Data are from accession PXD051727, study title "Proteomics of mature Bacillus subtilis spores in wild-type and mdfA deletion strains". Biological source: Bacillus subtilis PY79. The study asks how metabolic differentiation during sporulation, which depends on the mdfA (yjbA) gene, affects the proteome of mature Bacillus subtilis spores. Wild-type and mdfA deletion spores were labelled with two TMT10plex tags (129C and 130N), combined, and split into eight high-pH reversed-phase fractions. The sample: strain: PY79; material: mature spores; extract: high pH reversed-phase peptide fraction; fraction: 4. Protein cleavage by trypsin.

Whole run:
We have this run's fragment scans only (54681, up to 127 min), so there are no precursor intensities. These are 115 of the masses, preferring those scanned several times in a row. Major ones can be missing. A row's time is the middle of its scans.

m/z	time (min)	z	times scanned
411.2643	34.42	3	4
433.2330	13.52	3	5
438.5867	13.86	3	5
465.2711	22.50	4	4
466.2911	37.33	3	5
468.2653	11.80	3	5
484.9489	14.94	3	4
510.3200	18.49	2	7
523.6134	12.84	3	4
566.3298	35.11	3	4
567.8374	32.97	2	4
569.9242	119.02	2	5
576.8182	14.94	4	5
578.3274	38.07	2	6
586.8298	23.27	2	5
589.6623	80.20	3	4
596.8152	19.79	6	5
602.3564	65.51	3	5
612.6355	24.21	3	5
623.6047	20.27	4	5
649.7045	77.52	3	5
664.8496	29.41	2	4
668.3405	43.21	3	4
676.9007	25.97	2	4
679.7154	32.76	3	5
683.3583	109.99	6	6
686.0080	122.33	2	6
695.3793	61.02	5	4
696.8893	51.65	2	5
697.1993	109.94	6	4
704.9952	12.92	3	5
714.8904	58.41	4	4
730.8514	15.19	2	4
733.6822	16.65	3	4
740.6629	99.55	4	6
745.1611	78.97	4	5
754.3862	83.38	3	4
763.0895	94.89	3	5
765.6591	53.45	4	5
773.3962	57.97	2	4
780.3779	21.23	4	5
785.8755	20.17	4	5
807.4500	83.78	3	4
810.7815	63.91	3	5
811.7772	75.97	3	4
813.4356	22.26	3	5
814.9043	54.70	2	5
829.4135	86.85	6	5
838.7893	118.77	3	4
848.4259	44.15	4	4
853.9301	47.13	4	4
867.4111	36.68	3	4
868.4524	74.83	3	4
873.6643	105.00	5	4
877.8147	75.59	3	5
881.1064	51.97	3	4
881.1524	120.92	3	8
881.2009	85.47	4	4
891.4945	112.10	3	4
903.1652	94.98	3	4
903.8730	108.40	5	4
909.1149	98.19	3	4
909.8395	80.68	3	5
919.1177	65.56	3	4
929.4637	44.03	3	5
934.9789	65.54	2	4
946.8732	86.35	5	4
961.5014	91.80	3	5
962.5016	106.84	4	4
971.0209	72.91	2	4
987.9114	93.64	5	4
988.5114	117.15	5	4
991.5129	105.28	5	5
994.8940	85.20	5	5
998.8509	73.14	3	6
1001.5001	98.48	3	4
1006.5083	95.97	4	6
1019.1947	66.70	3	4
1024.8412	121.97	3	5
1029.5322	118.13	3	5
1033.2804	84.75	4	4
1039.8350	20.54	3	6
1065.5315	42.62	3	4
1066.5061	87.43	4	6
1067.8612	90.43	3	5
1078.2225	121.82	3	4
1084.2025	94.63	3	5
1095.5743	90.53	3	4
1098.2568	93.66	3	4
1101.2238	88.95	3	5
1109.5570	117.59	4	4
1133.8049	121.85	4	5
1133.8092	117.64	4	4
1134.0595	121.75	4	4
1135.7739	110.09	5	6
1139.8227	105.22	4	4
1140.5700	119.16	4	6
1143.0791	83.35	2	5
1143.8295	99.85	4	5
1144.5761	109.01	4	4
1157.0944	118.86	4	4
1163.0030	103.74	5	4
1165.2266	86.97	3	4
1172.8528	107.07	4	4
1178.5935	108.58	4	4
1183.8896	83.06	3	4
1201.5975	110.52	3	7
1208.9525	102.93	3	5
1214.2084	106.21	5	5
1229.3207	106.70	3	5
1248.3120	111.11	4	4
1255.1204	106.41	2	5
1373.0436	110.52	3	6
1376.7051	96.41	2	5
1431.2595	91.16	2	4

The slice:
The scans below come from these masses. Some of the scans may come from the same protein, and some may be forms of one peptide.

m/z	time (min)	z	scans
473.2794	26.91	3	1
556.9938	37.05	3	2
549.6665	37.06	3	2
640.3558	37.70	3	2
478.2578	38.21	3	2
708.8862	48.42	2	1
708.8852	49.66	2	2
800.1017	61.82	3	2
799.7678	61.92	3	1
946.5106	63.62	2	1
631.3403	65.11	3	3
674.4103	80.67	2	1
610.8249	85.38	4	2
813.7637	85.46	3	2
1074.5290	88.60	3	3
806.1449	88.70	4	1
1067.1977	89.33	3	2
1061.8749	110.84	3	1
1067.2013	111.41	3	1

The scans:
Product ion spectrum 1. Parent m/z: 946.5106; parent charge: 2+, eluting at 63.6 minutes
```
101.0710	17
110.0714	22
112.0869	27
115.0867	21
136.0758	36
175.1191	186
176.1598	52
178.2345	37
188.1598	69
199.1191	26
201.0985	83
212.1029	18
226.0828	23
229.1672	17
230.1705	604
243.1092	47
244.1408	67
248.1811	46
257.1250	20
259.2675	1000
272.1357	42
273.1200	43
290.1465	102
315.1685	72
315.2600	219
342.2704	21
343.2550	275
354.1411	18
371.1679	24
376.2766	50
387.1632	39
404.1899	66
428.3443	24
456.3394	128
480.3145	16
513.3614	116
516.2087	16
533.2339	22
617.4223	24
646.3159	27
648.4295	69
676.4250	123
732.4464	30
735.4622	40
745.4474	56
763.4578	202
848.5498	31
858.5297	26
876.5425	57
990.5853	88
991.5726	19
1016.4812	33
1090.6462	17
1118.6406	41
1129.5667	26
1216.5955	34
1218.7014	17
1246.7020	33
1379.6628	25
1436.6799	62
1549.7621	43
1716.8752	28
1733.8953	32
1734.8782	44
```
Putative IDs: {"(+229.16)-LLGYSINQQIENDR": "confident, 99%"}
Protein: Global transcriptional regulator CodY (codY, P39779)
Annotation: y1 = 175.1191 | y2 = 290.1465 | y3 = 404.1899 | y4 = 533.2339 | y5 = 646.3159 | y8 = 1016.4812 | y9 = 1129.5667 | y10 = 1216.5955 | y11 = 1379.6628 | y12 = 1436.6799 | y13 = 1549.7621 | b1 = 343.2550 | b2 = 456.3394 | b3 = 513.3614 | b4 = 676.4250 | b5 = 763.4578 | b6 = 876.5425 | b7 = 990.5853 | b8 = 1118.6406 | b9 = 1246.7020 | y2-H2O = 272.1357 | y2-NH3 = 273.1200 | y3-NH3 = 387.1632 | y4-NH3 = 516.2087 | b5-H2O = 745.4474 | b6-H2O = 858.5297 | a1 = 315.2600 | a2 = 428.3443 | a4 = 648.4295 | a5 = 735.4622 | a6 = 848.5498 | a8 = 1090.6462 | a9 = 1218.7014 | internal-NQ = 243.1092 | internal-QQ = 257.1250 | internal-SIN = 315.1685 | internal-NQQ = 371.1679 | Imm-Q = 101.0710 | Imm-R-NH3 = 112.0869 | Imm-Y = 136.0758 | intact tag = 230.1705

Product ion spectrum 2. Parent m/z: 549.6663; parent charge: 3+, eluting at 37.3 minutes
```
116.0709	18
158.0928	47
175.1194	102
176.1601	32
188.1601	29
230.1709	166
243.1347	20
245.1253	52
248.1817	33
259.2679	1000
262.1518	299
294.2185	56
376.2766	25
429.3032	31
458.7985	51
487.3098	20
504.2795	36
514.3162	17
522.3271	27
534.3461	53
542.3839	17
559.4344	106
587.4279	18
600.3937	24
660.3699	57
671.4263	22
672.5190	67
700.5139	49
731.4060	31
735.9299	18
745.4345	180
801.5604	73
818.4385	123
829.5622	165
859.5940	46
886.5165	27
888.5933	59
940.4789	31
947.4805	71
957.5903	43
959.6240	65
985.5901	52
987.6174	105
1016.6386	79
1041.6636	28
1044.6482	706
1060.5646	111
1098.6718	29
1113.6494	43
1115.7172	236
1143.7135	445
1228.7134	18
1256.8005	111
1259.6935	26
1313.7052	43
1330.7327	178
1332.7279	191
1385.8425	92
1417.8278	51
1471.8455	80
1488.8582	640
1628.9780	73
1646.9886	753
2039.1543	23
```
Putative IDs: {"(+229.16)-K(+229.16)LESAGVIESR": "confident, 99%"}
Protein: Global transcriptional regulator CodY (codY, P39779)
Annotation: y1 = 175.1194 | y2 = 262.1518 | y4 = 504.2795 | y6 = 660.3699 | y7 = 731.4060 | y8 = 818.4385 | y9 = 947.4805 | y10 = 1060.5646 | b1 = 587.4279 | b1^2 = 294.2185 | b2 = 700.5139 | b3 = 829.5622 | b4^2 = 458.7985 | b5 = 987.6174 | b6 = 1044.6482 | b7 = 1143.7135 | b8 = 1256.8005 | b9 = 1385.8425 | y1-NH3 = 158.0928 | y2-NH3 = 245.1253 | b6-NH3^2 = 514.3162 | a1 = 559.4344 | a2 = 672.5190 | a3 = 801.5604 | a7 = 1115.7172 | precursor = 1646.9886 | intact tag = 230.1709

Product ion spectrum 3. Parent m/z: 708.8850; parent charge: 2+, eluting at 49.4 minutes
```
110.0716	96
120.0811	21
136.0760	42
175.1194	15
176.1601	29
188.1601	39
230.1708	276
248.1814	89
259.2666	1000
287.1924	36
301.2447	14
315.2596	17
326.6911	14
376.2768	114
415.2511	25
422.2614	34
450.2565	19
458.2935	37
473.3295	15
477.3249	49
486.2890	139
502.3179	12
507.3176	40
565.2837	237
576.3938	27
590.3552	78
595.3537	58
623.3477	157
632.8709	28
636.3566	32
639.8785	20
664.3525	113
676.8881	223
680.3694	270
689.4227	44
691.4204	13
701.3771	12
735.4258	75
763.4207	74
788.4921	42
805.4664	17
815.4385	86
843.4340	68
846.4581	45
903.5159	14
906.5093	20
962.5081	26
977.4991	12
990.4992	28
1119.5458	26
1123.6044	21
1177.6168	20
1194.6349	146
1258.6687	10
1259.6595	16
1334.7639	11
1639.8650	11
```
Putative IDs: {"(+229.16)-GYDVVM(+15.99)MK(+229.16)": "confident, 98%"}
Protein: UPF0180 protein YkuS (ykuS, O34783)
Annotation: y1 = 376.2768 | y2 = 507.3176 | b1 = 287.1924 | b2 = 450.2565 | b3 = 565.2837 | b4 = 664.3525 | b5 = 763.4207 | y3-CH4SO = 590.3552 | y4-CH4SO = 689.4227 | y5-CH4SO = 788.4921 | y6-CH4SO = 903.5159 | b6-CH4SO = 846.4581 | b7-CH4SO = 977.4991 | a2 = 422.2614 | a4 = 636.3566 | a5 = 735.4258 | precursor-CH4SO^2 = 676.8881 | Imm-Y = 136.0760 | intact tag = 230.1708

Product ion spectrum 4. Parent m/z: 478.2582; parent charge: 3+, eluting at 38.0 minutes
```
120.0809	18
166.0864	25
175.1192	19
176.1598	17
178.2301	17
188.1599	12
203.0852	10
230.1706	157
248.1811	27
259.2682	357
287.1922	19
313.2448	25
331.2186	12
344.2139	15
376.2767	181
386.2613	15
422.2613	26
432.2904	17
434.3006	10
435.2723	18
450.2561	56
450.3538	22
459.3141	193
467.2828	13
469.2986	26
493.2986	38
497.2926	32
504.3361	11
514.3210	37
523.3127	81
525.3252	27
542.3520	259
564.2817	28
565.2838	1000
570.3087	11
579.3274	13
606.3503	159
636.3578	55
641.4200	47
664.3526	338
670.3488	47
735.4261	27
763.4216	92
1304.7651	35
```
Compared with scan 3, the neutral mass is about 16.00 Da heavier. Recurring here: scan 3's b1, b2, b3, b4, b5 and y1. Shifted by that mass: scan 3's y2 to 523.3127.
Putative IDs: {"(+229.16)-GYDVVM(+15.99)M(+15.99)K(+229.16)": "confident, 99%"}
Protein: UPF0180 protein YkuS (ykuS, O34783)
Annotation: y1 = 376.2767 | y2 = 523.3127 | y3 = 670.3488 | b1 = 287.1922 | b2 = 450.2561 | b3 = 565.2838 | b4 = 664.3526 | b5 = 763.4216 | y2-CH4SO = 459.3141 | y3-CH4SO = 606.3503 | a2 = 422.2613 | a4 = 636.3578 | a5 = 735.4261 | intact tag = 230.1706

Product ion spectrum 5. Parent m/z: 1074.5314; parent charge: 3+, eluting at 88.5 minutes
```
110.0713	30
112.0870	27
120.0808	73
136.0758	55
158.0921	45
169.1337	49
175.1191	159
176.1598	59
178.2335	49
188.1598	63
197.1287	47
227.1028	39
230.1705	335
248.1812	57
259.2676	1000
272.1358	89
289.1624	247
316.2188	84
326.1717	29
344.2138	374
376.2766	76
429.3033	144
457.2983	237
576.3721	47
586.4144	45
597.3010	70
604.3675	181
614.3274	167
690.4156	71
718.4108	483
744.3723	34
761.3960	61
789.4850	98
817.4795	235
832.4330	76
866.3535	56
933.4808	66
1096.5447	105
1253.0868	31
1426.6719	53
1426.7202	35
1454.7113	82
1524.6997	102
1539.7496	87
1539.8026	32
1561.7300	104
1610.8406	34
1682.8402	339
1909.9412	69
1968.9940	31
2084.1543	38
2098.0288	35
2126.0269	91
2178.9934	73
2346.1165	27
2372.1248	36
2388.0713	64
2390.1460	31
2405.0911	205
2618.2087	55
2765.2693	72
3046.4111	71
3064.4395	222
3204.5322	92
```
Putative IDs: {"(+229.16)-NLFNVPETSSNLDINSEYTAFPVENR plus a sodium ion in place of a proton (+21.982 Da), site not determined": "probable, 90%"}
Protein: Global transcriptional regulator CodY (codY, P39779)
Annotation: y1 = 175.1191 | y2 = 289.1624 | y5 = 614.3274 | y6 = 761.3960 | y7 = 832.4330 | y8 = 933.4808 | y9 = 1096.5447 | y12 = 1426.6719 | y13 = 1539.7496 | y19 = 2178.9934 | y21 = 2405.0911 | y23 = 2618.2087 | y24 = 2765.2693 | b1 = 344.2138 | b2 = 457.2983 | b3 = 604.3675 | b4 = 718.4108 | b5 = 817.4795 | b15 = 1909.9412 | b17 = 2126.0269 | b19 = 2390.1460 | y1-NH3 = 158.0921 | y2-NH3 = 272.1358 | y5-NH3 = 597.3010 | y6-NH3 = 744.3723 | y21-NH3 = 2388.0713 | b19-H2O = 2372.1248 | a1 = 316.2188 | a2 = 429.3033 | a3 = 576.3721 | a4 = 690.4156 | a5 = 789.4850 | a17 = 2098.0288 | internal-VP-CO = 169.1337 | internal-VP = 197.1287 | internal-PE = 227.1028 | internal-VPE = 326.1717 | Imm-R-NH3 = 112.0870 | Imm-F = 120.0808 | Imm-Y = 136.0758 | intact tag = 230.1705

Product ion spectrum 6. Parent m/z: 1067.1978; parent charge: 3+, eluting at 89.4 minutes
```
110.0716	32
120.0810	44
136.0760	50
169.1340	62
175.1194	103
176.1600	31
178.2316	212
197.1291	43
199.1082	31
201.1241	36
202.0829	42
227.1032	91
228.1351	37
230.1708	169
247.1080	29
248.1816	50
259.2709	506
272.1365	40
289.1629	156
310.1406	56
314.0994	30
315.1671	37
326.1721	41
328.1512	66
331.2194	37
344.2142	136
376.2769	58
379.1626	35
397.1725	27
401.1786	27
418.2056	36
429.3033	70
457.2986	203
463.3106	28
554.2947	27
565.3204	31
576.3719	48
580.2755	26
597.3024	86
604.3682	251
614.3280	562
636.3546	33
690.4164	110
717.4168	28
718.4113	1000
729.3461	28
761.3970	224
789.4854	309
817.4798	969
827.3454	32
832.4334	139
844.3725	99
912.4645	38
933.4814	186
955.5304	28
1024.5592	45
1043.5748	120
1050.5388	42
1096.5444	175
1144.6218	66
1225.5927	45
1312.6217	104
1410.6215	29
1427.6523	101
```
Compared with scan 5, the neutral mass is about 22.00 Da lighter. Recurring here: scan 5's b5, y1, y2, y5, y6, y7, y8 and y9.
Putative IDs: {"(+229.16)-NLFNVPETSSNLDINSEYTAFPVENR": "confident, 99%"}
Protein: Global transcriptional regulator CodY (codY, P39779)
Annotation: y1 = 175.1194 | y2 = 289.1629 | y3 = 418.2056 | y5 = 614.3280 | y6 = 761.3970 | y7 = 832.4334 | y8 = 933.4814 | y9 = 1096.5444 | y10 = 1225.5927 | y11 = 1312.6217 | b1 = 344.2142 | b2 = 457.2986 | b3 = 604.3682 | b4 = 718.4113 | b5 = 817.4798 | b7 = 1043.5748 | b8 = 1144.6218 | y2-NH3 = 272.1365 | y3-NH3 = 401.1786 | y5-NH3 = 597.3024 | a2 = 429.3033 | a3 = 576.3719 | a4 = 690.4164 | a5 = 789.4854 | internal-VP-CO = 169.1340 | internal-VP = 197.1291 | internal-PE-CO = 199.1082 | internal-SN = 202.0829 | internal-PE = 227.1032 | internal-NL = 228.1351 | internal-PET-H2O = 310.1406 | internal-SNL = 315.1671 | internal-VPE = 326.1721 | internal-PET = 328.1512 | Imm-F = 120.0810 | Imm-Y = 136.0760 | intact tag = 230.1708

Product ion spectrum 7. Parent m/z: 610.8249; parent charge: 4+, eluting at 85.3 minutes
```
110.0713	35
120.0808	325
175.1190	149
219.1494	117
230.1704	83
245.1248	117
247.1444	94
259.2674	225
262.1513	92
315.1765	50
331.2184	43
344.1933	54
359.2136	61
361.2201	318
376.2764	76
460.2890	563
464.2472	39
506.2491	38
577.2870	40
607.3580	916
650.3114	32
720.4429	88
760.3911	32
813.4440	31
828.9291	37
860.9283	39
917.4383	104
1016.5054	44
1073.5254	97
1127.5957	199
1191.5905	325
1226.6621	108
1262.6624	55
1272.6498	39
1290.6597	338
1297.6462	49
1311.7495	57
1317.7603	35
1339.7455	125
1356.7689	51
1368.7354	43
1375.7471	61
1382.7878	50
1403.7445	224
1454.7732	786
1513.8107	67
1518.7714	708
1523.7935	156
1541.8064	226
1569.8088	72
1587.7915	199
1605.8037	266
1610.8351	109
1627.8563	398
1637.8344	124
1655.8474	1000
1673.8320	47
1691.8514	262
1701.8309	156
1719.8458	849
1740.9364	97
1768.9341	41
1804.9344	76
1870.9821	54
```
Putative IDs: {"(+229.16)-EM(+15.99)AETLRDVIDSNIFVVSR at M+1": "confident, 98%"}
Protein: Global transcriptional regulator CodY (codY, P39779)
Annotation: y1 = 175.1190 | y2 = 262.1513 | y3 = 361.2201 | y4 = 460.2890 | y5 = 607.3580 | y6 = 720.4429 | b1 = 359.2136 | b2 = 506.2491 | b3 = 577.2870 | b8 = 1191.5905 | b9 = 1290.6597 | b10 = 1403.7445 | b11 = 1518.7714 | b12 = 1605.8037 | b13 = 1719.8458 | y2-NH3 = 245.1248 | y3-NH3 = 344.1933 | b8-CH4SO = 1127.5957 | b9-CH4SO = 1226.6621 | b9-H2O = 1272.6498 | b10-CH4SO = 1339.7455 | b11-CH4SO = 1454.7732 | b12-CH4SO = 1541.8064 | b12-H2O = 1587.7915 | b13-CH4SO = 1655.8474 | b13-H2O = 1701.8309 | b14-CH4SO = 1768.9341 | a1 = 331.2184 | a9 = 1262.6624 | a10 = 1375.7471 | a13 = 1691.8514 | internal-FV-CO = 219.1494 | internal-FV = 247.1444 | Imm-F = 120.0808 | intact tag = 230.1704

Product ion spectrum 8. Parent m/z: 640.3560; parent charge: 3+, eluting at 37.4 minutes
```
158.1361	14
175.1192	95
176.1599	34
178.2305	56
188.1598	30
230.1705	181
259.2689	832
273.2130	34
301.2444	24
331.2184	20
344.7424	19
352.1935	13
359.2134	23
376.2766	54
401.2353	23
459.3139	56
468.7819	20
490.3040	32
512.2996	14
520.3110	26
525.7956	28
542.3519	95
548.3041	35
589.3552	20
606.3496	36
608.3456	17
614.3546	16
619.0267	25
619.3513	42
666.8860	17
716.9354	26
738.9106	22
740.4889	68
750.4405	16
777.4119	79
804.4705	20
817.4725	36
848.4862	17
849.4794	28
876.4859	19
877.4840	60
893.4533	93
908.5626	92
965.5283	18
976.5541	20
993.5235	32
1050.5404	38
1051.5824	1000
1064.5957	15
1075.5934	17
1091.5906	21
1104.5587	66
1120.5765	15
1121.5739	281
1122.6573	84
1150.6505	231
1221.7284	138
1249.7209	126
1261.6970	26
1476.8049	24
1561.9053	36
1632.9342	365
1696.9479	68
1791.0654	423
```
Against scan 4, this peptide measures about 486.29 Da heavier. The peaks in common include that scan's y1. Moved by the same mass: that scan's b3 to 1051.5824 (b5 here), b4 to 1150.6505 (b6 here), b5 to 1249.7209 (b7 here).
Putative IDs: {"(+229.16)-EK(+229.16)GYDVVM(+15.99)M(+15.99)K(+229.16)": "confident, 98%"}
Protein: UPF0180 protein YkuS (ykuS, O34783)
Annotation: y1 = 376.2766 | b1 = 359.2134 | b4^2 = 468.7819 | b5 = 1051.5824 | b6 = 1150.6505 | b7 = 1249.7209 | y2-CH4SO = 459.3139 | y3-CH4SO = 606.3496 | a1 = 331.2184 | a6 = 1122.6573 | a7 = 1221.7284 | precursor-CH4SO^3 = 619.0267 | intact tag = 230.1705

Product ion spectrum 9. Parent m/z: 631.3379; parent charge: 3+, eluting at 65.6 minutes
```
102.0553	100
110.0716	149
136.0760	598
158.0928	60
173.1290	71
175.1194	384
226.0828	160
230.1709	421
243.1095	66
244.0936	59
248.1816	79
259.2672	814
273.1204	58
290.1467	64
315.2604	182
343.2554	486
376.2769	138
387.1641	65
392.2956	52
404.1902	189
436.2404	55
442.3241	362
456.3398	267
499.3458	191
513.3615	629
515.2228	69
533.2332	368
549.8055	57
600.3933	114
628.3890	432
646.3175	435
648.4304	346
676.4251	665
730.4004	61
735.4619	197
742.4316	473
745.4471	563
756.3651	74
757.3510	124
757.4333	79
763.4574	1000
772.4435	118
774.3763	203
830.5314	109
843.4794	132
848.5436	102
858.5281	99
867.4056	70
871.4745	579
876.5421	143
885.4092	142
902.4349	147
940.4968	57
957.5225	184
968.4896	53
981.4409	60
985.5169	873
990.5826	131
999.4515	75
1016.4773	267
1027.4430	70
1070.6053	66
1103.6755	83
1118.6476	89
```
The same neutral mass as scan 1, at another charge, but 2 min later. Shared peaks include scan 1's b7, b8, y1, y2, y3, y4, y5 and y8.
Putative IDs: {"(+229.16)-LLGYSINQQIENDR": "confident, 99%"}
Protein: Global transcriptional regulator CodY (codY, P39779)
Annotation: y1 = 175.1194 | y2 = 290.1467 | y3 = 404.1902 | y4 = 533.2332 | y5 = 646.3175 | y6 = 774.3763 | y7 = 902.4349 | y8 = 1016.4773 | b1 = 343.2554 | b2 = 456.3398 | b3 = 513.3615 | b4 = 676.4251 | b5 = 763.4574 | b6 = 876.5421 | b7 = 990.5826 | b8 = 1118.6476 | y1-NH3 = 158.0928 | y2-NH3 = 273.1204 | y3-NH3 = 387.1641 | y4-H2O = 515.2228 | y6-H2O = 756.3651 | y6-NH3 = 757.3510 | y7-NH3 = 885.4092 | y8-NH3 = 999.4515 | b5-H2O = 745.4471 | b6-H2O = 858.5281 | a1 = 315.2604 | a4 = 648.4304 | a5 = 735.4619 | a6 = 848.5436 | internal-EN-H2O = 226.0828 | internal-NQ = 243.1095 | internal-EN = 244.0936 | Imm-E = 102.0553 | Imm-Y = 136.0760 | intact tag = 230.1709

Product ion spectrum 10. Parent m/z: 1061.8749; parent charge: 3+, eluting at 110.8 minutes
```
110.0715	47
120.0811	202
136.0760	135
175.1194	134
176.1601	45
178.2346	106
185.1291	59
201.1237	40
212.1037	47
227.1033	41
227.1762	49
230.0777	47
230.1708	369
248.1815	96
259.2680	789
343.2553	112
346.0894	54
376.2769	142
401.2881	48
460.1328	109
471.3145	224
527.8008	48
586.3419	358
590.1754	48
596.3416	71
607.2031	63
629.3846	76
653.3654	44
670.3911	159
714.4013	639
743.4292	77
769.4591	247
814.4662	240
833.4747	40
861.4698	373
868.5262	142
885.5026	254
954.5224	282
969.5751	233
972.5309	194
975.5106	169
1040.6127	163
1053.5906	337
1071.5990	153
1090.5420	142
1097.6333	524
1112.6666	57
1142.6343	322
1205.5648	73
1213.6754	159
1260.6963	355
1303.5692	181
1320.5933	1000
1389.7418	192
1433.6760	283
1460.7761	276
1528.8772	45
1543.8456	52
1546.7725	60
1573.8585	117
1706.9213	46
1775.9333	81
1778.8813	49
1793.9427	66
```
Putative IDs: {"(+229.16)-LQDQFNDDDLILAEYGATVVGM(+15.99)EILR": "confident, 99%"}
Protein: Global transcriptional regulator CodY (codY, P39779)
Annotation: y1 = 175.1194 | y3 = 401.2881 | b1 = 343.2553 | b2 = 471.3145 | b3 = 586.3419 | b4 = 714.4013 | b5 = 861.4698 | b6 = 975.5106 | b7 = 1090.5420 | b8 = 1205.5648 | b9 = 1320.5933 | b10 = 1433.6760 | b11 = 1546.7725 | y6-CH4SO = 670.3911 | y7-CH4SO = 769.4591 | y8-CH4SO = 868.5262 | y9-CH4SO = 969.5751 | y10-CH4SO = 1040.6127 | y11-CH4SO = 1097.6333 | y12-CH4SO = 1260.6963 | y13-CH4SO = 1389.7418 | y14-CH4SO = 1460.7761 | y15-CH4SO = 1573.8585 | b9-NH3 = 1303.5692 | a5 = 833.4747 | internal-DDD = 346.0894 | internal-NDDD = 460.1328 | Imm-F = 120.0811 | Imm-Y = 136.0760 | intact tag = 230.1708

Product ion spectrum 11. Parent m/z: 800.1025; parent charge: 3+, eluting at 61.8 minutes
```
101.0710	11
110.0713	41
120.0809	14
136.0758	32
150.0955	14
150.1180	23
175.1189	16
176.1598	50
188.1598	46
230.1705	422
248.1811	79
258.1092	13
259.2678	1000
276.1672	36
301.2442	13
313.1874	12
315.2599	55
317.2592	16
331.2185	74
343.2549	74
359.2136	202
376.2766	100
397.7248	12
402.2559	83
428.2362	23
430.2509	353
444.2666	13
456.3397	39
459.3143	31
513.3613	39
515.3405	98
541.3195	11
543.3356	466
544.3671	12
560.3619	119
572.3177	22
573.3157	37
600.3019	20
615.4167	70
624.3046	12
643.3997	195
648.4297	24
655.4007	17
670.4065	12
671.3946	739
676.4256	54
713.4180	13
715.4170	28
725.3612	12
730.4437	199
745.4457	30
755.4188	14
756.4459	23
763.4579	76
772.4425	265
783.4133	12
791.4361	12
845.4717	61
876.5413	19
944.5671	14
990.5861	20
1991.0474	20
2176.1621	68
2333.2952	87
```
Putative IDs: {"(+229.16)-LLGYSINQQIEN(+0.98)DRM(+15.99)K(+229.16) at M+1": "unlikely, 35%", "(+229.16)-LLGYSINQQIENDRM(+15.99)K(+229.16) at M+2": "unlikely, 20%", "(+229.16)-LLGYSINQ(+0.98)QIENDRM(+15.99)K(+229.16) at M+1": "unlikely, 15%", "(+229.16)-LLGYSINQQ(+0.98)IENDRM(+15.99)K(+229.16) at M+1": "unlikely, 15%", "none of these": "unlikely, 15%"}
The 1 Da shift has two readings: isotope or deamidation.
Protein: Global transcriptional regulator CodY (codY, P39779)
Annotation (best match): y1 = 376.2766 | y4^2 = 397.7248 | b1 = 343.2549 | b2 = 456.3397 | b3 = 513.3613 | b4 = 676.4256 | b5 = 763.4579 | b6 = 876.5413 | b7 = 990.5861 | y2-CH4SO = 459.3143 | y3-CH4SO = 615.4167 | y4-CH4SO = 730.4437 | y5-CH4SO = 845.4717 | y15-CH4SO = 1991.0474 | b5-H2O = 745.4457 | a1 = 315.2599 | a4 = 648.4297 | Imm-Q = 101.0710 | Imm-Y = 136.0758 | intact tag = 230.1705

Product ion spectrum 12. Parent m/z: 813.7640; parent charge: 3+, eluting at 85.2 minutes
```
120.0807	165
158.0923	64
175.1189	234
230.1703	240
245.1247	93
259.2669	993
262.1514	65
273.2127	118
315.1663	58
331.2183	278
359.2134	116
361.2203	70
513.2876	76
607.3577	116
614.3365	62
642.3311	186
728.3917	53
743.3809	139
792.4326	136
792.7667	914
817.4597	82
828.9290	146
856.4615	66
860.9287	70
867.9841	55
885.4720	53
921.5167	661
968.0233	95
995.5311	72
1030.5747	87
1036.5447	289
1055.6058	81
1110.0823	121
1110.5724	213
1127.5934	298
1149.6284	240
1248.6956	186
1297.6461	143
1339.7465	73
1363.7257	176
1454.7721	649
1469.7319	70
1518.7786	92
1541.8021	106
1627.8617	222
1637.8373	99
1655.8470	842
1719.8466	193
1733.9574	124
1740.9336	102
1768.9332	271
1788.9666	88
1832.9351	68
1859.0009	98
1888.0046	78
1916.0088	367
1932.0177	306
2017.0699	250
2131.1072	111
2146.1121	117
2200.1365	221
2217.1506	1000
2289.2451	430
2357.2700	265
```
Putative IDs: {"(+229.16)-EM(+15.99)AETLRDVIDSNIFVVSR": "confident, 99%"}
Protein: Global transcriptional regulator CodY (codY, P39779)
Annotation: y1 = 175.1189 | y2 = 262.1514 | y3 = 361.2203 | y5 = 607.3577 | y8 = 921.5167 | y9 = 1036.5447 | y10 = 1149.6284 | y11 = 1248.6956 | y12 = 1363.7257 | y15 = 1733.9574 | b1 = 359.2134 | b11 = 1518.7786 | b13 = 1719.8466 | b14 = 1832.9351 | y1-NH3 = 158.0923 | y2-NH3 = 245.1247 | y7-NH3 = 817.4597 | y18-CH4SO = 2017.0699 | b3-CH4SO = 513.2876 | b4-CH4SO = 642.3311 | b5-CH4SO = 743.3809 | b6-CH4SO = 856.4615 | b8-CH4SO = 1127.5934 | b10-CH4SO = 1339.7465 | b11-CH4SO = 1454.7721 | b12-CH4SO = 1541.8021 | b13-CH4SO = 1655.8470 | b14-CH4SO = 1768.9332 | b15-CH4SO = 1916.0088 | a1 = 331.2183 | precursor-CH4SO^3 = 792.4326 | internal-SNI = 315.1663 | Imm-F = 120.0807 | intact tag = 230.1703

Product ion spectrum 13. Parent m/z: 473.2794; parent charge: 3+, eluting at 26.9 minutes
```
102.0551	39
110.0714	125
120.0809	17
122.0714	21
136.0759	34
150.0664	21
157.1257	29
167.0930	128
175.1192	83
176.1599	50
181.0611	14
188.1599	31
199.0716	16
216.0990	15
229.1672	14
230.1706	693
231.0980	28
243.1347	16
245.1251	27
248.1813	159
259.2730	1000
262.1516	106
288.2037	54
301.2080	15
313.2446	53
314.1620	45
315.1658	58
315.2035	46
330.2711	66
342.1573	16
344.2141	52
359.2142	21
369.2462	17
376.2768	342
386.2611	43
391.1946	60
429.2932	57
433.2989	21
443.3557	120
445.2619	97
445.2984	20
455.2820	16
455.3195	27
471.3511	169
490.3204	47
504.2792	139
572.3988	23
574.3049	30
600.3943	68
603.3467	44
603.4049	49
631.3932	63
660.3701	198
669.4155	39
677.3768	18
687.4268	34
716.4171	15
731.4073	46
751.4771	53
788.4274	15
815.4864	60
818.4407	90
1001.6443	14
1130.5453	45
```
Compared with scan 2, the neutral mass is about 229.16 Da lighter. Recurring here: that scan's y1, y2, y4, y6, y7 and y8. Moved by the same mass, divided by the ion's charge: that scan's b2 to 471.3511, b3 to 600.3943, b4^2 to 344.2141, b6 to 815.4864.
Putative IDs: {"K(+229.16)LESAGVIESR": "confident, 98%"}
Protein: Global transcriptional regulator CodY (codY, P39779)
Annotation: y1 = 175.1192 | y2 = 262.1516 | y3 = 391.1946 | y4 = 504.2792 | y5 = 603.3467 | y6 = 660.3701 | y7 = 731.4073 | y8 = 818.4407 | b2 = 471.3511 | b3 = 600.3943 | b4 = 687.4268 | b4^2 = 344.2141 | b6 = 815.4864 | y2-NH3 = 245.1251 | b4-H2O = 669.4155 | a1 = 330.2711 | a2 = 443.3557 | a3 = 572.3988 | internal-SAG = 216.0990 | internal-SAGV = 315.1658 | Imm-E = 102.0551 | intact tag = 230.1706

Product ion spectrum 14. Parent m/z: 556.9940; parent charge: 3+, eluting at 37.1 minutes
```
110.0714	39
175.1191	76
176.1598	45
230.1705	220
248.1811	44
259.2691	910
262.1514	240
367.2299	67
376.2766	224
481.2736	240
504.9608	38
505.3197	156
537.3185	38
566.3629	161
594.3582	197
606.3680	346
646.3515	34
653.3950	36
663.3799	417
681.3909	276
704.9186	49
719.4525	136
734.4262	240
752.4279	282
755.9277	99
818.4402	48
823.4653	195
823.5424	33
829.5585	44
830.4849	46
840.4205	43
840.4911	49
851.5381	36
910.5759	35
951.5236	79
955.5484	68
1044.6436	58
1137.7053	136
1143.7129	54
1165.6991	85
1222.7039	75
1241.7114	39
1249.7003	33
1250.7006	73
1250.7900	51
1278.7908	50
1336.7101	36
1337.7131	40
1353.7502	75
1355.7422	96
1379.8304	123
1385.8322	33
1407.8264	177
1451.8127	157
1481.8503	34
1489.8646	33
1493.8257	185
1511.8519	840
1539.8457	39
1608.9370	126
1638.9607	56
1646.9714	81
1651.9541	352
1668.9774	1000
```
Putative IDs: {"(+229.16)-K(+229.16)LESAGVIESR plus a sodium ion in place of a proton (+21.982 Da), site not determined": "unlikely, 35%", "none of these": "likely, 65%"}
Protein: Global transcriptional regulator CodY (codY, P39779), if the peptide is right
Annotation: y1 = 175.1191 | y2 = 262.1514 | y8 = 818.4402 | b3 = 851.5381 | b7 = 1165.6991 | b8 = 1278.7908 | b9 = 1407.8264 | a3 = 823.5424 | a7 = 1137.7053 | a8 = 1250.7900 | a9 = 1379.8304 | precursor = 1668.9774 | intact tag = 230.1705

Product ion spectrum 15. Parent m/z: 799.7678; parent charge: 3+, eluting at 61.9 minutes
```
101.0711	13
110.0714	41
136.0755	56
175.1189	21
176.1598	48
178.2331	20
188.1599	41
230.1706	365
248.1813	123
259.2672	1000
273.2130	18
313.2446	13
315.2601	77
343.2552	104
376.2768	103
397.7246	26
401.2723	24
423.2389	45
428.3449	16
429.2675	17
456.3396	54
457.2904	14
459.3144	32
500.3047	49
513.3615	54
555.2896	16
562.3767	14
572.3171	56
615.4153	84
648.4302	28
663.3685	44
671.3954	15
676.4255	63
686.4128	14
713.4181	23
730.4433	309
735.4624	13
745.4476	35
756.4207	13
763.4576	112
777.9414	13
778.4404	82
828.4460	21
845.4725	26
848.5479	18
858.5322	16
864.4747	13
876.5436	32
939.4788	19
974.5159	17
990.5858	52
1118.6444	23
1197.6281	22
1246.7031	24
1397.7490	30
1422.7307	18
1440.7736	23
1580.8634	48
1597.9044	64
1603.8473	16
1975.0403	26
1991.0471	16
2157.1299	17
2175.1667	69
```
Against scan 1, this peptide measures about 505.27 Da heavier. The peaks in common include that scan's b2, b3, b4, b5, b6, b7, b8 and b9.
Putative IDs: {"(+229.16)-LLGYSINQQIEN(+0.98)DRM(+15.99)K(+229.16)": "likely, 75%", "(+229.16)-LLGYSINQQIENDRM(+15.99)K(+229.16) at M+1": "unlikely, 15%"}
The 1 Da shift has two readings: isotope or deamidation.
Protein: Global transcriptional regulator CodY (codY, P39779)
Annotation (best match): y1 = 376.2768 | y4^2 = 397.7246 | b1 = 343.2552 | b2 = 456.3396 | b3 = 513.3615 | b4 = 676.4255 | b5 = 763.4576 | b6 = 876.5436 | b7 = 990.5858 | b8 = 1118.6444 | b9 = 1246.7031 | b12 = 1603.8473 | y2-CH4SO = 459.3144 | y3-CH4SO = 615.4153 | y4-CH4SO = 730.4433 | y5-CH4SO = 845.4725 | y6-CH4SO = 974.5159 | y15-CH4SO = 1991.0471 | b5-H2O = 745.4476 | b6-H2O = 858.5322 | a1 = 315.2601 | a2 = 428.3449 | a4 = 648.4302 | a5 = 735.4624 | a6 = 848.5479 | precursor-CH4SO^3 = 778.4404 | Imm-Q = 101.0711 | Imm-Y = 136.0755 | intact tag = 230.1706

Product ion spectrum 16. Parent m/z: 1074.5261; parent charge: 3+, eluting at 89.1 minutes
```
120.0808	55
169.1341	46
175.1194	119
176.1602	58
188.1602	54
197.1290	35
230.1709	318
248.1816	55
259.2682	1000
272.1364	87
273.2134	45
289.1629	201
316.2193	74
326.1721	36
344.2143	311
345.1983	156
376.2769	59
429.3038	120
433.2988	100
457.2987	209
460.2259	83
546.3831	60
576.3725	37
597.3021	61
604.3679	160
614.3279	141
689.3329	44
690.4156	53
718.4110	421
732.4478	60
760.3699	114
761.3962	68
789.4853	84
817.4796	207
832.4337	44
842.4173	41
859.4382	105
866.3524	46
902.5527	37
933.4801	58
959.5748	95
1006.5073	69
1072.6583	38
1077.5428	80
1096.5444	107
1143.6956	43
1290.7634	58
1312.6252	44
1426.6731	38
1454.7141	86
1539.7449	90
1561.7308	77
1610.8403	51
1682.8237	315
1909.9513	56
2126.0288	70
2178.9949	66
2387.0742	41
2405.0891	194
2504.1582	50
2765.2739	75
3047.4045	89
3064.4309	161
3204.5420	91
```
The same precursor as scan 5. Shared peaks include that scan's y7, y8, y9, y12, y13, y19, y21 and y24.
Putative IDs: {"(+229.16)-NLFNVPETSSNLDINSEYTAFPVENR and a sodium ion in place of a proton (+21.982 Da), position not fixed by the fragments": "probable, 90%"}
Protein: Global transcriptional regulator CodY (codY, P39779)
Annotation: y1 = 175.1194 | y2 = 289.1629 | y5 = 614.3279 | y6 = 761.3962 | y7 = 832.4337 | y8 = 933.4801 | y9 = 1096.5444 | y11 = 1312.6252 | y12 = 1426.6731 | y13 = 1539.7449 | y19 = 2178.9949 | y21 = 2405.0891 | y22 = 2504.1582 | y24 = 2765.2739 | b1 = 344.2143 | b2 = 457.2987 | b3 = 604.3679 | b4 = 718.4110 | b5 = 817.4796 | b13 = 1682.8237 | b15 = 1909.9513 | b17 = 2126.0288 | y2-NH3 = 272.1364 | y5-NH3 = 597.3021 | y21-H2O = 2387.0742 | a1 = 316.2193 | a2 = 429.3038 | a3 = 576.3725 | a4 = 690.4156 | a5 = 789.4853 | internal-VP-CO = 169.1341 | internal-VP = 197.1290 | internal-VPE = 326.1721 | Imm-F = 120.0808 | intact tag = 230.1709

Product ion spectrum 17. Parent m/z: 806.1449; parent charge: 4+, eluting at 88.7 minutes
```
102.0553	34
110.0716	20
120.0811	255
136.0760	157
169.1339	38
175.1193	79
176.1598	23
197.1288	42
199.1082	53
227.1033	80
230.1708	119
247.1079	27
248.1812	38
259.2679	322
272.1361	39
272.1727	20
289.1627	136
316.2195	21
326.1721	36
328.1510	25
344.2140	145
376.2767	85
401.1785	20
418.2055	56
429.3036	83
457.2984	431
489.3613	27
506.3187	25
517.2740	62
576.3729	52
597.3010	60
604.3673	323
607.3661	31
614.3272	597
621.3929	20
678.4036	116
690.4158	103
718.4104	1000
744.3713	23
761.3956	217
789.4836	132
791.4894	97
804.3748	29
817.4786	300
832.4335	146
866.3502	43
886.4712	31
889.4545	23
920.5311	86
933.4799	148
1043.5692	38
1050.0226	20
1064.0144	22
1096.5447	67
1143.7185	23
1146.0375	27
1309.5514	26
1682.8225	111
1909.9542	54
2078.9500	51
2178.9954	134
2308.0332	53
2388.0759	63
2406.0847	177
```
The same neutral mass as scan 16, in a different charge state and at about the same time. Shared peaks include scan 16's y1, y2, y5, y6, y7, y8, y9 and y19.
Putative IDs: {"(+229.16)-NLFNVPETSSNLDINSEYTAFPVENR with a sodium ion in place of a proton (+21.982 Da); the site is not settled": "probable, 90%"}
Protein: Global transcriptional regulator CodY (codY, P39779)
Annotation: y1 = 175.1193 | y2 = 289.1627 | y3 = 418.2055 | y4 = 517.2740 | y5 = 614.3272 | y6 = 761.3956 | y7 = 832.4335 | y8 = 933.4799 | y9 = 1096.5447 | y19 = 2178.9954 | y20 = 2308.0332 | b1 = 344.2140 | b2 = 457.2984 | b3 = 604.3673 | b4 = 718.4104 | b5 = 817.4786 | b7 = 1043.5692 | b13 = 1682.8225 | b15 = 1909.9542 | y2-NH3 = 272.1361 | y3-NH3 = 401.1785 | y5-NH3 = 597.3010 | y6-NH3 = 744.3713 | y21-NH3 = 2388.0759 | a1 = 316.2195 | a2 = 429.3036 | a3 = 576.3729 | a4 = 690.4158 | a5 = 789.4836 | internal-VP-CO = 169.1339 | internal-VP = 197.1288 | internal-PE-CO = 199.1082 | internal-PE = 227.1033 | internal-VPE = 326.1721 | internal-PET = 328.1510 | Imm-E = 102.0553 | Imm-F = 120.0811 | Imm-Y = 136.0760 | intact tag = 230.1708

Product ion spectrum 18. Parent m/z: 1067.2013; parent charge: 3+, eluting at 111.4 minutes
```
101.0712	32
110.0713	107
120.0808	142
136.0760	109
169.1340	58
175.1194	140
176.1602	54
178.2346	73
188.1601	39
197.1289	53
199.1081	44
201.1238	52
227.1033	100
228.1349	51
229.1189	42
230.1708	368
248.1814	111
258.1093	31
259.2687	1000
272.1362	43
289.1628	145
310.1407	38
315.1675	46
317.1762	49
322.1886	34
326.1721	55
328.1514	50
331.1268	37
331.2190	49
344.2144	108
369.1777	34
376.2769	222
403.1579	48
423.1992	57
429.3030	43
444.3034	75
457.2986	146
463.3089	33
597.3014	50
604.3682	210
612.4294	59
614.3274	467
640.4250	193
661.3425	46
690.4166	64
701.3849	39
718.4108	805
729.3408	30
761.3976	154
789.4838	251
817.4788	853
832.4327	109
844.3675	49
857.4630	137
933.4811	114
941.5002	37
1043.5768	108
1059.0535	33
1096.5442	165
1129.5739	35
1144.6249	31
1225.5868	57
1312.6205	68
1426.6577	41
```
The same precursor as scan 6, but 22 min later. The peaks in common include scan 6's y2, y5, y6, y7, y8, y9, y10 and y11.
Putative IDs: {"(+229.16)-NLFNVPETSSNLDINSEYTAFPVENR": "confident, 99%"}
Protein: Global transcriptional regulator CodY (codY, P39779)
Annotation: y1 = 175.1194 | y2 = 289.1628 | y5 = 614.3274 | y6 = 761.3976 | y7 = 832.4327 | y8 = 933.4811 | y9 = 1096.5442 | y10 = 1225.5868 | y11 = 1312.6205 | y12 = 1426.6577 | b1 = 344.2144 | b2 = 457.2986 | b3 = 604.3682 | b4 = 718.4108 | b5 = 817.4788 | b7 = 1043.5768 | b8 = 1144.6249 | y2-NH3 = 272.1362 | y5-NH3 = 597.3014 | b4-NH3 = 701.3849 | a2 = 429.3030 | a4 = 690.4166 | a5 = 789.4838 | internal-VP-CO = 169.1340 | internal-VP = 197.1289 | internal-PE-CO = 199.1081 | internal-LD-CO = 201.1238 | internal-PE = 227.1033 | internal-NL = 228.1349 | internal-LD = 229.1189 | internal-PET-H2O = 310.1407 | internal-SNL = 315.1675 | internal-VPE = 326.1721 | internal-PET = 328.1514 | internal-NSE = 331.1268 | Imm-F = 120.0808 | Imm-Y = 136.0760 | intact tag = 230.1708

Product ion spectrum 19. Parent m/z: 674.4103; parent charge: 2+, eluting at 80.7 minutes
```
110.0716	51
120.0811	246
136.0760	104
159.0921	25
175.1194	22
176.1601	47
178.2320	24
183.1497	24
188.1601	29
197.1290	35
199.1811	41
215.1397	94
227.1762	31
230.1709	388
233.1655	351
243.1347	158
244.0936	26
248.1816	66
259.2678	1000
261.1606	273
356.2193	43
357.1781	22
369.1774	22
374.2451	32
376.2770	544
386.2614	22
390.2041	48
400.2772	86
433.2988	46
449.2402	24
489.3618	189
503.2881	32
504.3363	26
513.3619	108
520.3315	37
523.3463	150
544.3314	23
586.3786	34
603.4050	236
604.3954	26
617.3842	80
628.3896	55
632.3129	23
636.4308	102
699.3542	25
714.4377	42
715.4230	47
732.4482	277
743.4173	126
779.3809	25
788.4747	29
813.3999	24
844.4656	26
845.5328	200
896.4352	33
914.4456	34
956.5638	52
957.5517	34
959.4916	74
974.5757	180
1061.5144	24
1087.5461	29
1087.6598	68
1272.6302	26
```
Putative IDs: {"FLIELENLK(+229.16)": "confident, 99%"}
Protein: Global transcriptional regulator CodY (codY, P39779)
Annotation: y1 = 376.2770 | y2 = 489.3618 | y3 = 603.4050 | y4 = 732.4482 | y5 = 845.5328 | y6 = 974.5757 | y7 = 1087.6598 | y7^2 = 544.3314 | b2 = 261.1606 | b3 = 374.2451 | b4 = 503.2881 | y3-NH3 = 586.3786 | y4-H2O = 714.4377 | y4-NH3 = 715.4230 | y6-H2O = 956.5638 | y6-NH3 = 957.5517 | a2 = 233.1655 | internal-LI-CO = 199.1811 | internal-IE-CO = 215.1397 | internal-LI = 227.1762 | internal-IE = 243.1347 | internal-EN = 244.0936 | internal-LIE = 356.2193 | internal-LEN = 357.1781 | Imm-F = 120.0811 | intact tag = 230.1709

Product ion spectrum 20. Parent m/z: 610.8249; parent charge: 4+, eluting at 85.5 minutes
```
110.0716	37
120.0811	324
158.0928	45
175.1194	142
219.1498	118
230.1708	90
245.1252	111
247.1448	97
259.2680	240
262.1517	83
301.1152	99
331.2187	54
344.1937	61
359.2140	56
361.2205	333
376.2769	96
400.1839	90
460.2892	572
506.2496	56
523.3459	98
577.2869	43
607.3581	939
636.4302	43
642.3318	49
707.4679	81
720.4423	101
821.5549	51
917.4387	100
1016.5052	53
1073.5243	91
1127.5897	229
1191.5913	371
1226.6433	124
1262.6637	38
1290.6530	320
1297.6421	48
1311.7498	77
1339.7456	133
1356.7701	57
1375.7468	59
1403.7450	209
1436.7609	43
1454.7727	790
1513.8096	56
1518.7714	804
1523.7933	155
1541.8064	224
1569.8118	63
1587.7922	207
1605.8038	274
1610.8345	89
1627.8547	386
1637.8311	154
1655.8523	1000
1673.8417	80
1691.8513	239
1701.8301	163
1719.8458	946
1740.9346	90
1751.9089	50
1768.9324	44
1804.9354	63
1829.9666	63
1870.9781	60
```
Putative IDs: {"(+229.16)-EM(+15.99)AETLRDVIDSNIFVVSR at M+1": "confident, 99%"}
Protein: Global transcriptional regulator CodY (codY, P39779)
Annotation: y1 = 175.1194 | y2 = 262.1517 | y3 = 361.2205 | y4 = 460.2892 | y5 = 607.3581 | y6 = 720.4423 | b1 = 359.2140 | b2 = 506.2496 | b3 = 577.2869 | b8 = 1191.5913 | b9 = 1290.6530 | b10 = 1403.7450 | b11 = 1518.7714 | b12 = 1605.8038 | b13 = 1719.8458 | y1-NH3 = 158.0928 | y2-NH3 = 245.1252 | y3-NH3 = 344.1937 | b4-CH4SO = 642.3318 | b8-CH4SO = 1127.5897 | b10-CH4SO = 1339.7456 | b11-CH4SO = 1454.7727 | b12-CH4SO = 1541.8064 | b12-H2O = 1587.7922 | b13-CH4SO = 1655.8523 | b13-H2O = 1701.8301 | b14-CH4SO = 1768.9324 | a1 = 331.2187 | a9 = 1262.6637 | a10 = 1375.7468 | a13 = 1691.8513 | internal-FV-CO = 219.1498 | internal-FV = 247.1448 | Imm-F = 120.0811 | intact tag = 230.1708

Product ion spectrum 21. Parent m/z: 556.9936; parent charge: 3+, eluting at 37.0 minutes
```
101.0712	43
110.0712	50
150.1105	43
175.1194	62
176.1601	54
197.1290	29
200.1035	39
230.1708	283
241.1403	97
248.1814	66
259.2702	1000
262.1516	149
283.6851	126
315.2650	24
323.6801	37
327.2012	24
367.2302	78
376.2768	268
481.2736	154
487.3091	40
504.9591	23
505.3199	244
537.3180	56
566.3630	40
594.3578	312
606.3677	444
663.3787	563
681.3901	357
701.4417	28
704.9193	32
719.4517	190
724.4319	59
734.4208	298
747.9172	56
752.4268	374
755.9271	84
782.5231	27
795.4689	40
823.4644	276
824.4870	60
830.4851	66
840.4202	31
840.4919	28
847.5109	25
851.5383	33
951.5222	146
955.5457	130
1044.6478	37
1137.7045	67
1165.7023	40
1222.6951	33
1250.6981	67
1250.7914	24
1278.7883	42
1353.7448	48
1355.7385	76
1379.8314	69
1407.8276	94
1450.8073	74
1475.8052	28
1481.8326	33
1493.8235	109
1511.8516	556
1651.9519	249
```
Putative IDs: {"(+229.16)-K(+229.16)LESAGVIESR plus a sodium ion in place of a proton (+21.982 Da), site not determined": "unlikely, 30%", "none of these": "likely, 70%"}
Protein: Global transcriptional regulator CodY (codY, P39779), if the peptide is right
Annotation: y1 = 175.1194 | y2 = 262.1516 | b3 = 851.5383 | b7 = 1165.7023 | b8 = 1278.7883 | b9 = 1407.8276 | a7 = 1137.7045 | a8 = 1250.7914 | a9 = 1379.8314 | intact tag = 230.1708

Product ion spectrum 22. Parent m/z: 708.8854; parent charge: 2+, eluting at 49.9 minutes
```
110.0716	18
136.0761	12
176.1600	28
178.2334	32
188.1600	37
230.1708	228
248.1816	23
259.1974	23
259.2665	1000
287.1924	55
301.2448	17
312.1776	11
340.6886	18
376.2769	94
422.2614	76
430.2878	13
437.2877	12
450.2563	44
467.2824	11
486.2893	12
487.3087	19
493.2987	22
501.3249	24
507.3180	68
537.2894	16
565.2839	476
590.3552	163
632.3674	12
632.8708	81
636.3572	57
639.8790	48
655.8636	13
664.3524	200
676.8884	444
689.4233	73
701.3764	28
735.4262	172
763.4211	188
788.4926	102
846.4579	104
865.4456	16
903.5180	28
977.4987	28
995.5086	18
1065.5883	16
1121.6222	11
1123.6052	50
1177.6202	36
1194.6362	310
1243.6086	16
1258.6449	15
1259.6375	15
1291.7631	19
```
The same precursor as scan 3 and at about the same time. The peaks in common include scan 3's b1, b2, b3, b4, b5, y1 and y2.
Putative IDs: {"(+229.16)-GYDVVM(+15.99)MK(+229.16)": "confident, 98%"}
Protein: UPF0180 protein YkuS (ykuS, O34783)
Annotation: y1 = 376.2769 | y2 = 507.3180 | b1 = 287.1924 | b2 = 450.2563 | b3 = 565.2839 | b4 = 664.3524 | b5 = 763.4211 | y3-CH4SO = 590.3552 | y4-CH4SO = 689.4233 | y5-CH4SO = 788.4926 | y6-CH4SO = 903.5180 | b6-CH4SO = 846.4579 | b7-CH4SO = 977.4987 | a1 = 259.1974 | a2 = 422.2614 | a3 = 537.2894 | a4 = 636.3572 | a5 = 735.4262 | precursor-CH4SO^2 = 676.8884 | Imm-Y = 136.0761 | intact tag = 230.1708

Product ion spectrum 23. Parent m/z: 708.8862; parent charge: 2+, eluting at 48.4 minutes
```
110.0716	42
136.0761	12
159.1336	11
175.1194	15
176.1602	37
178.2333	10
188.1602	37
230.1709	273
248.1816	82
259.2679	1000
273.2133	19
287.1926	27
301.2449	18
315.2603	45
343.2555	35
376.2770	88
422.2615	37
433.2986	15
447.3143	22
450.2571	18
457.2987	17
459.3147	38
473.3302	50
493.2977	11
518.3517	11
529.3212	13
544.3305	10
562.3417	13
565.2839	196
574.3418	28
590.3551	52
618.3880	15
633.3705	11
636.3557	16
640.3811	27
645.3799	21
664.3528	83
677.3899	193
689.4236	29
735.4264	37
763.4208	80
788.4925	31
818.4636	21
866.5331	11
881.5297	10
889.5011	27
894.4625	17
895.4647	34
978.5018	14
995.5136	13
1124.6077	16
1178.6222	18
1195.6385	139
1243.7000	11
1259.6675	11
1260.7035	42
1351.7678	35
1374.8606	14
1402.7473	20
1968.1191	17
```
Same precursor as scan 22. A modification may sit on another residue here, which would move the fragments between the two sites. The peaks in common include scan 22's b1, b2, b3, b4, b5 and y1.
Putative IDs: {"(+229.16)-GYDVVMM(+15.99)K(+229.16)": "probable, 95%", "(+229.16)-GYDVVM(+15.99)MK(+229.16)": "unlikely, 5%"}
The doubt is over which residue is modified.
Protein: UPF0180 protein YkuS (ykuS, O34783)
Annotation (best match): y1 = 376.2770 | b1 = 287.1926 | b2 = 450.2571 | b3 = 565.2839 | b4 = 664.3528 | b5 = 763.4208 | b6 = 894.4625 | y2-CH4SO = 459.3147 | y3-CH4SO = 590.3551 | y4-CH4SO = 689.4236 | y5-CH4SO = 788.4925 | a2 = 422.2615 | a4 = 636.3557 | a5 = 735.4264 | Imm-Y = 136.0761 | intact tag = 230.1709

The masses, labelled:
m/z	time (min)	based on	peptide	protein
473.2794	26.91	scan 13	K(+229.16)LESAGVIESR	codY
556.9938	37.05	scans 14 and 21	(+229.16)-K(+229.16)LESAGVIESR with a sodium ion in place of a proton (+21.982 Da); the site is not settled (only a guess)	codY, if the peptide is right
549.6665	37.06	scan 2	(+229.16)-K(+229.16)LESAGVIESR	codY
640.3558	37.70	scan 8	(+229.16)-EK(+229.16)GYDVVM(+15.99)M(+15.99)K(+229.16)	ykuS
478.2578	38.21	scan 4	(+229.16)-GYDVVM(+15.99)M(+15.99)K(+229.16)	ykuS
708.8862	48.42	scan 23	(+229.16)-GYDVVMM(+15.99)K(+229.16) (site uncertain)	ykuS
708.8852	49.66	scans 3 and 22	(+229.16)-GYDVVM(+15.99)MK(+229.16)	ykuS
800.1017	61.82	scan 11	(+229.16)-LLGYSINQQIEN(+0.98)DRM(+15.99)K(+229.16) at M+1 (uncertain)	codY
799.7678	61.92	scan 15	(+229.16)-LLGYSINQQIEN(+0.98)DRM(+15.99)K(+229.16) (uncertain)	codY
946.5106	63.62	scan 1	(+229.16)-LLGYSINQQIENDR	codY
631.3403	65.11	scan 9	(+229.16)-LLGYSINQQIENDR	codY
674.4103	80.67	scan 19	FLIELENLK(+229.16)	codY
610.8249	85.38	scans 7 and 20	(+229.16)-EM(+15.99)AETLRDVIDSNIFVVSR at M+1	codY
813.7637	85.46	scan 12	(+229.16)-EM(+15.99)AETLRDVIDSNIFVVSR	codY
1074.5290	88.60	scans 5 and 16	(+229.16)-NLFNVPETSSNLDINSEYTAFPVENR and a sodium ion in place of a proton (+21.982 Da), position not fixed by the fragments	codY
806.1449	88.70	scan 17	(+229.16)-NLFNVPETSSNLDINSEYTAFPVENR with a sodium ion in place of a proton (+21.982 Da) (unlocalised)	codY
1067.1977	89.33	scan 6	(+229.16)-NLFNVPETSSNLDINSEYTAFPVENR	codY
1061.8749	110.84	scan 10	(+229.16)-LQDQFNDDDLILAEYGATVVGM(+15.99)EILR	codY
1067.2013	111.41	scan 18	(+229.16)-NLFNVPETSSNLDINSEYTAFPVENR	codY

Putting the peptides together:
- Scans 1, 2, 5, 6, 7, 9, 10, 11, 12, 13, 15, 16, 17, 18, 19 and 20: 7 peptides of Global transcriptional regulator CodY (codY, P39779). These scans cover residues 26-44, 48-63, 78-103, 131-156, 223-233 and 249-257 of its 259 residues. Scans 14 and 21 may belong here too.
- Scans 3, 4, 8, 22 and 23: 2 peptides of UPF0180 protein YkuS (ykuS, O34783). These scans cover residues 20-29 of its 81 residues.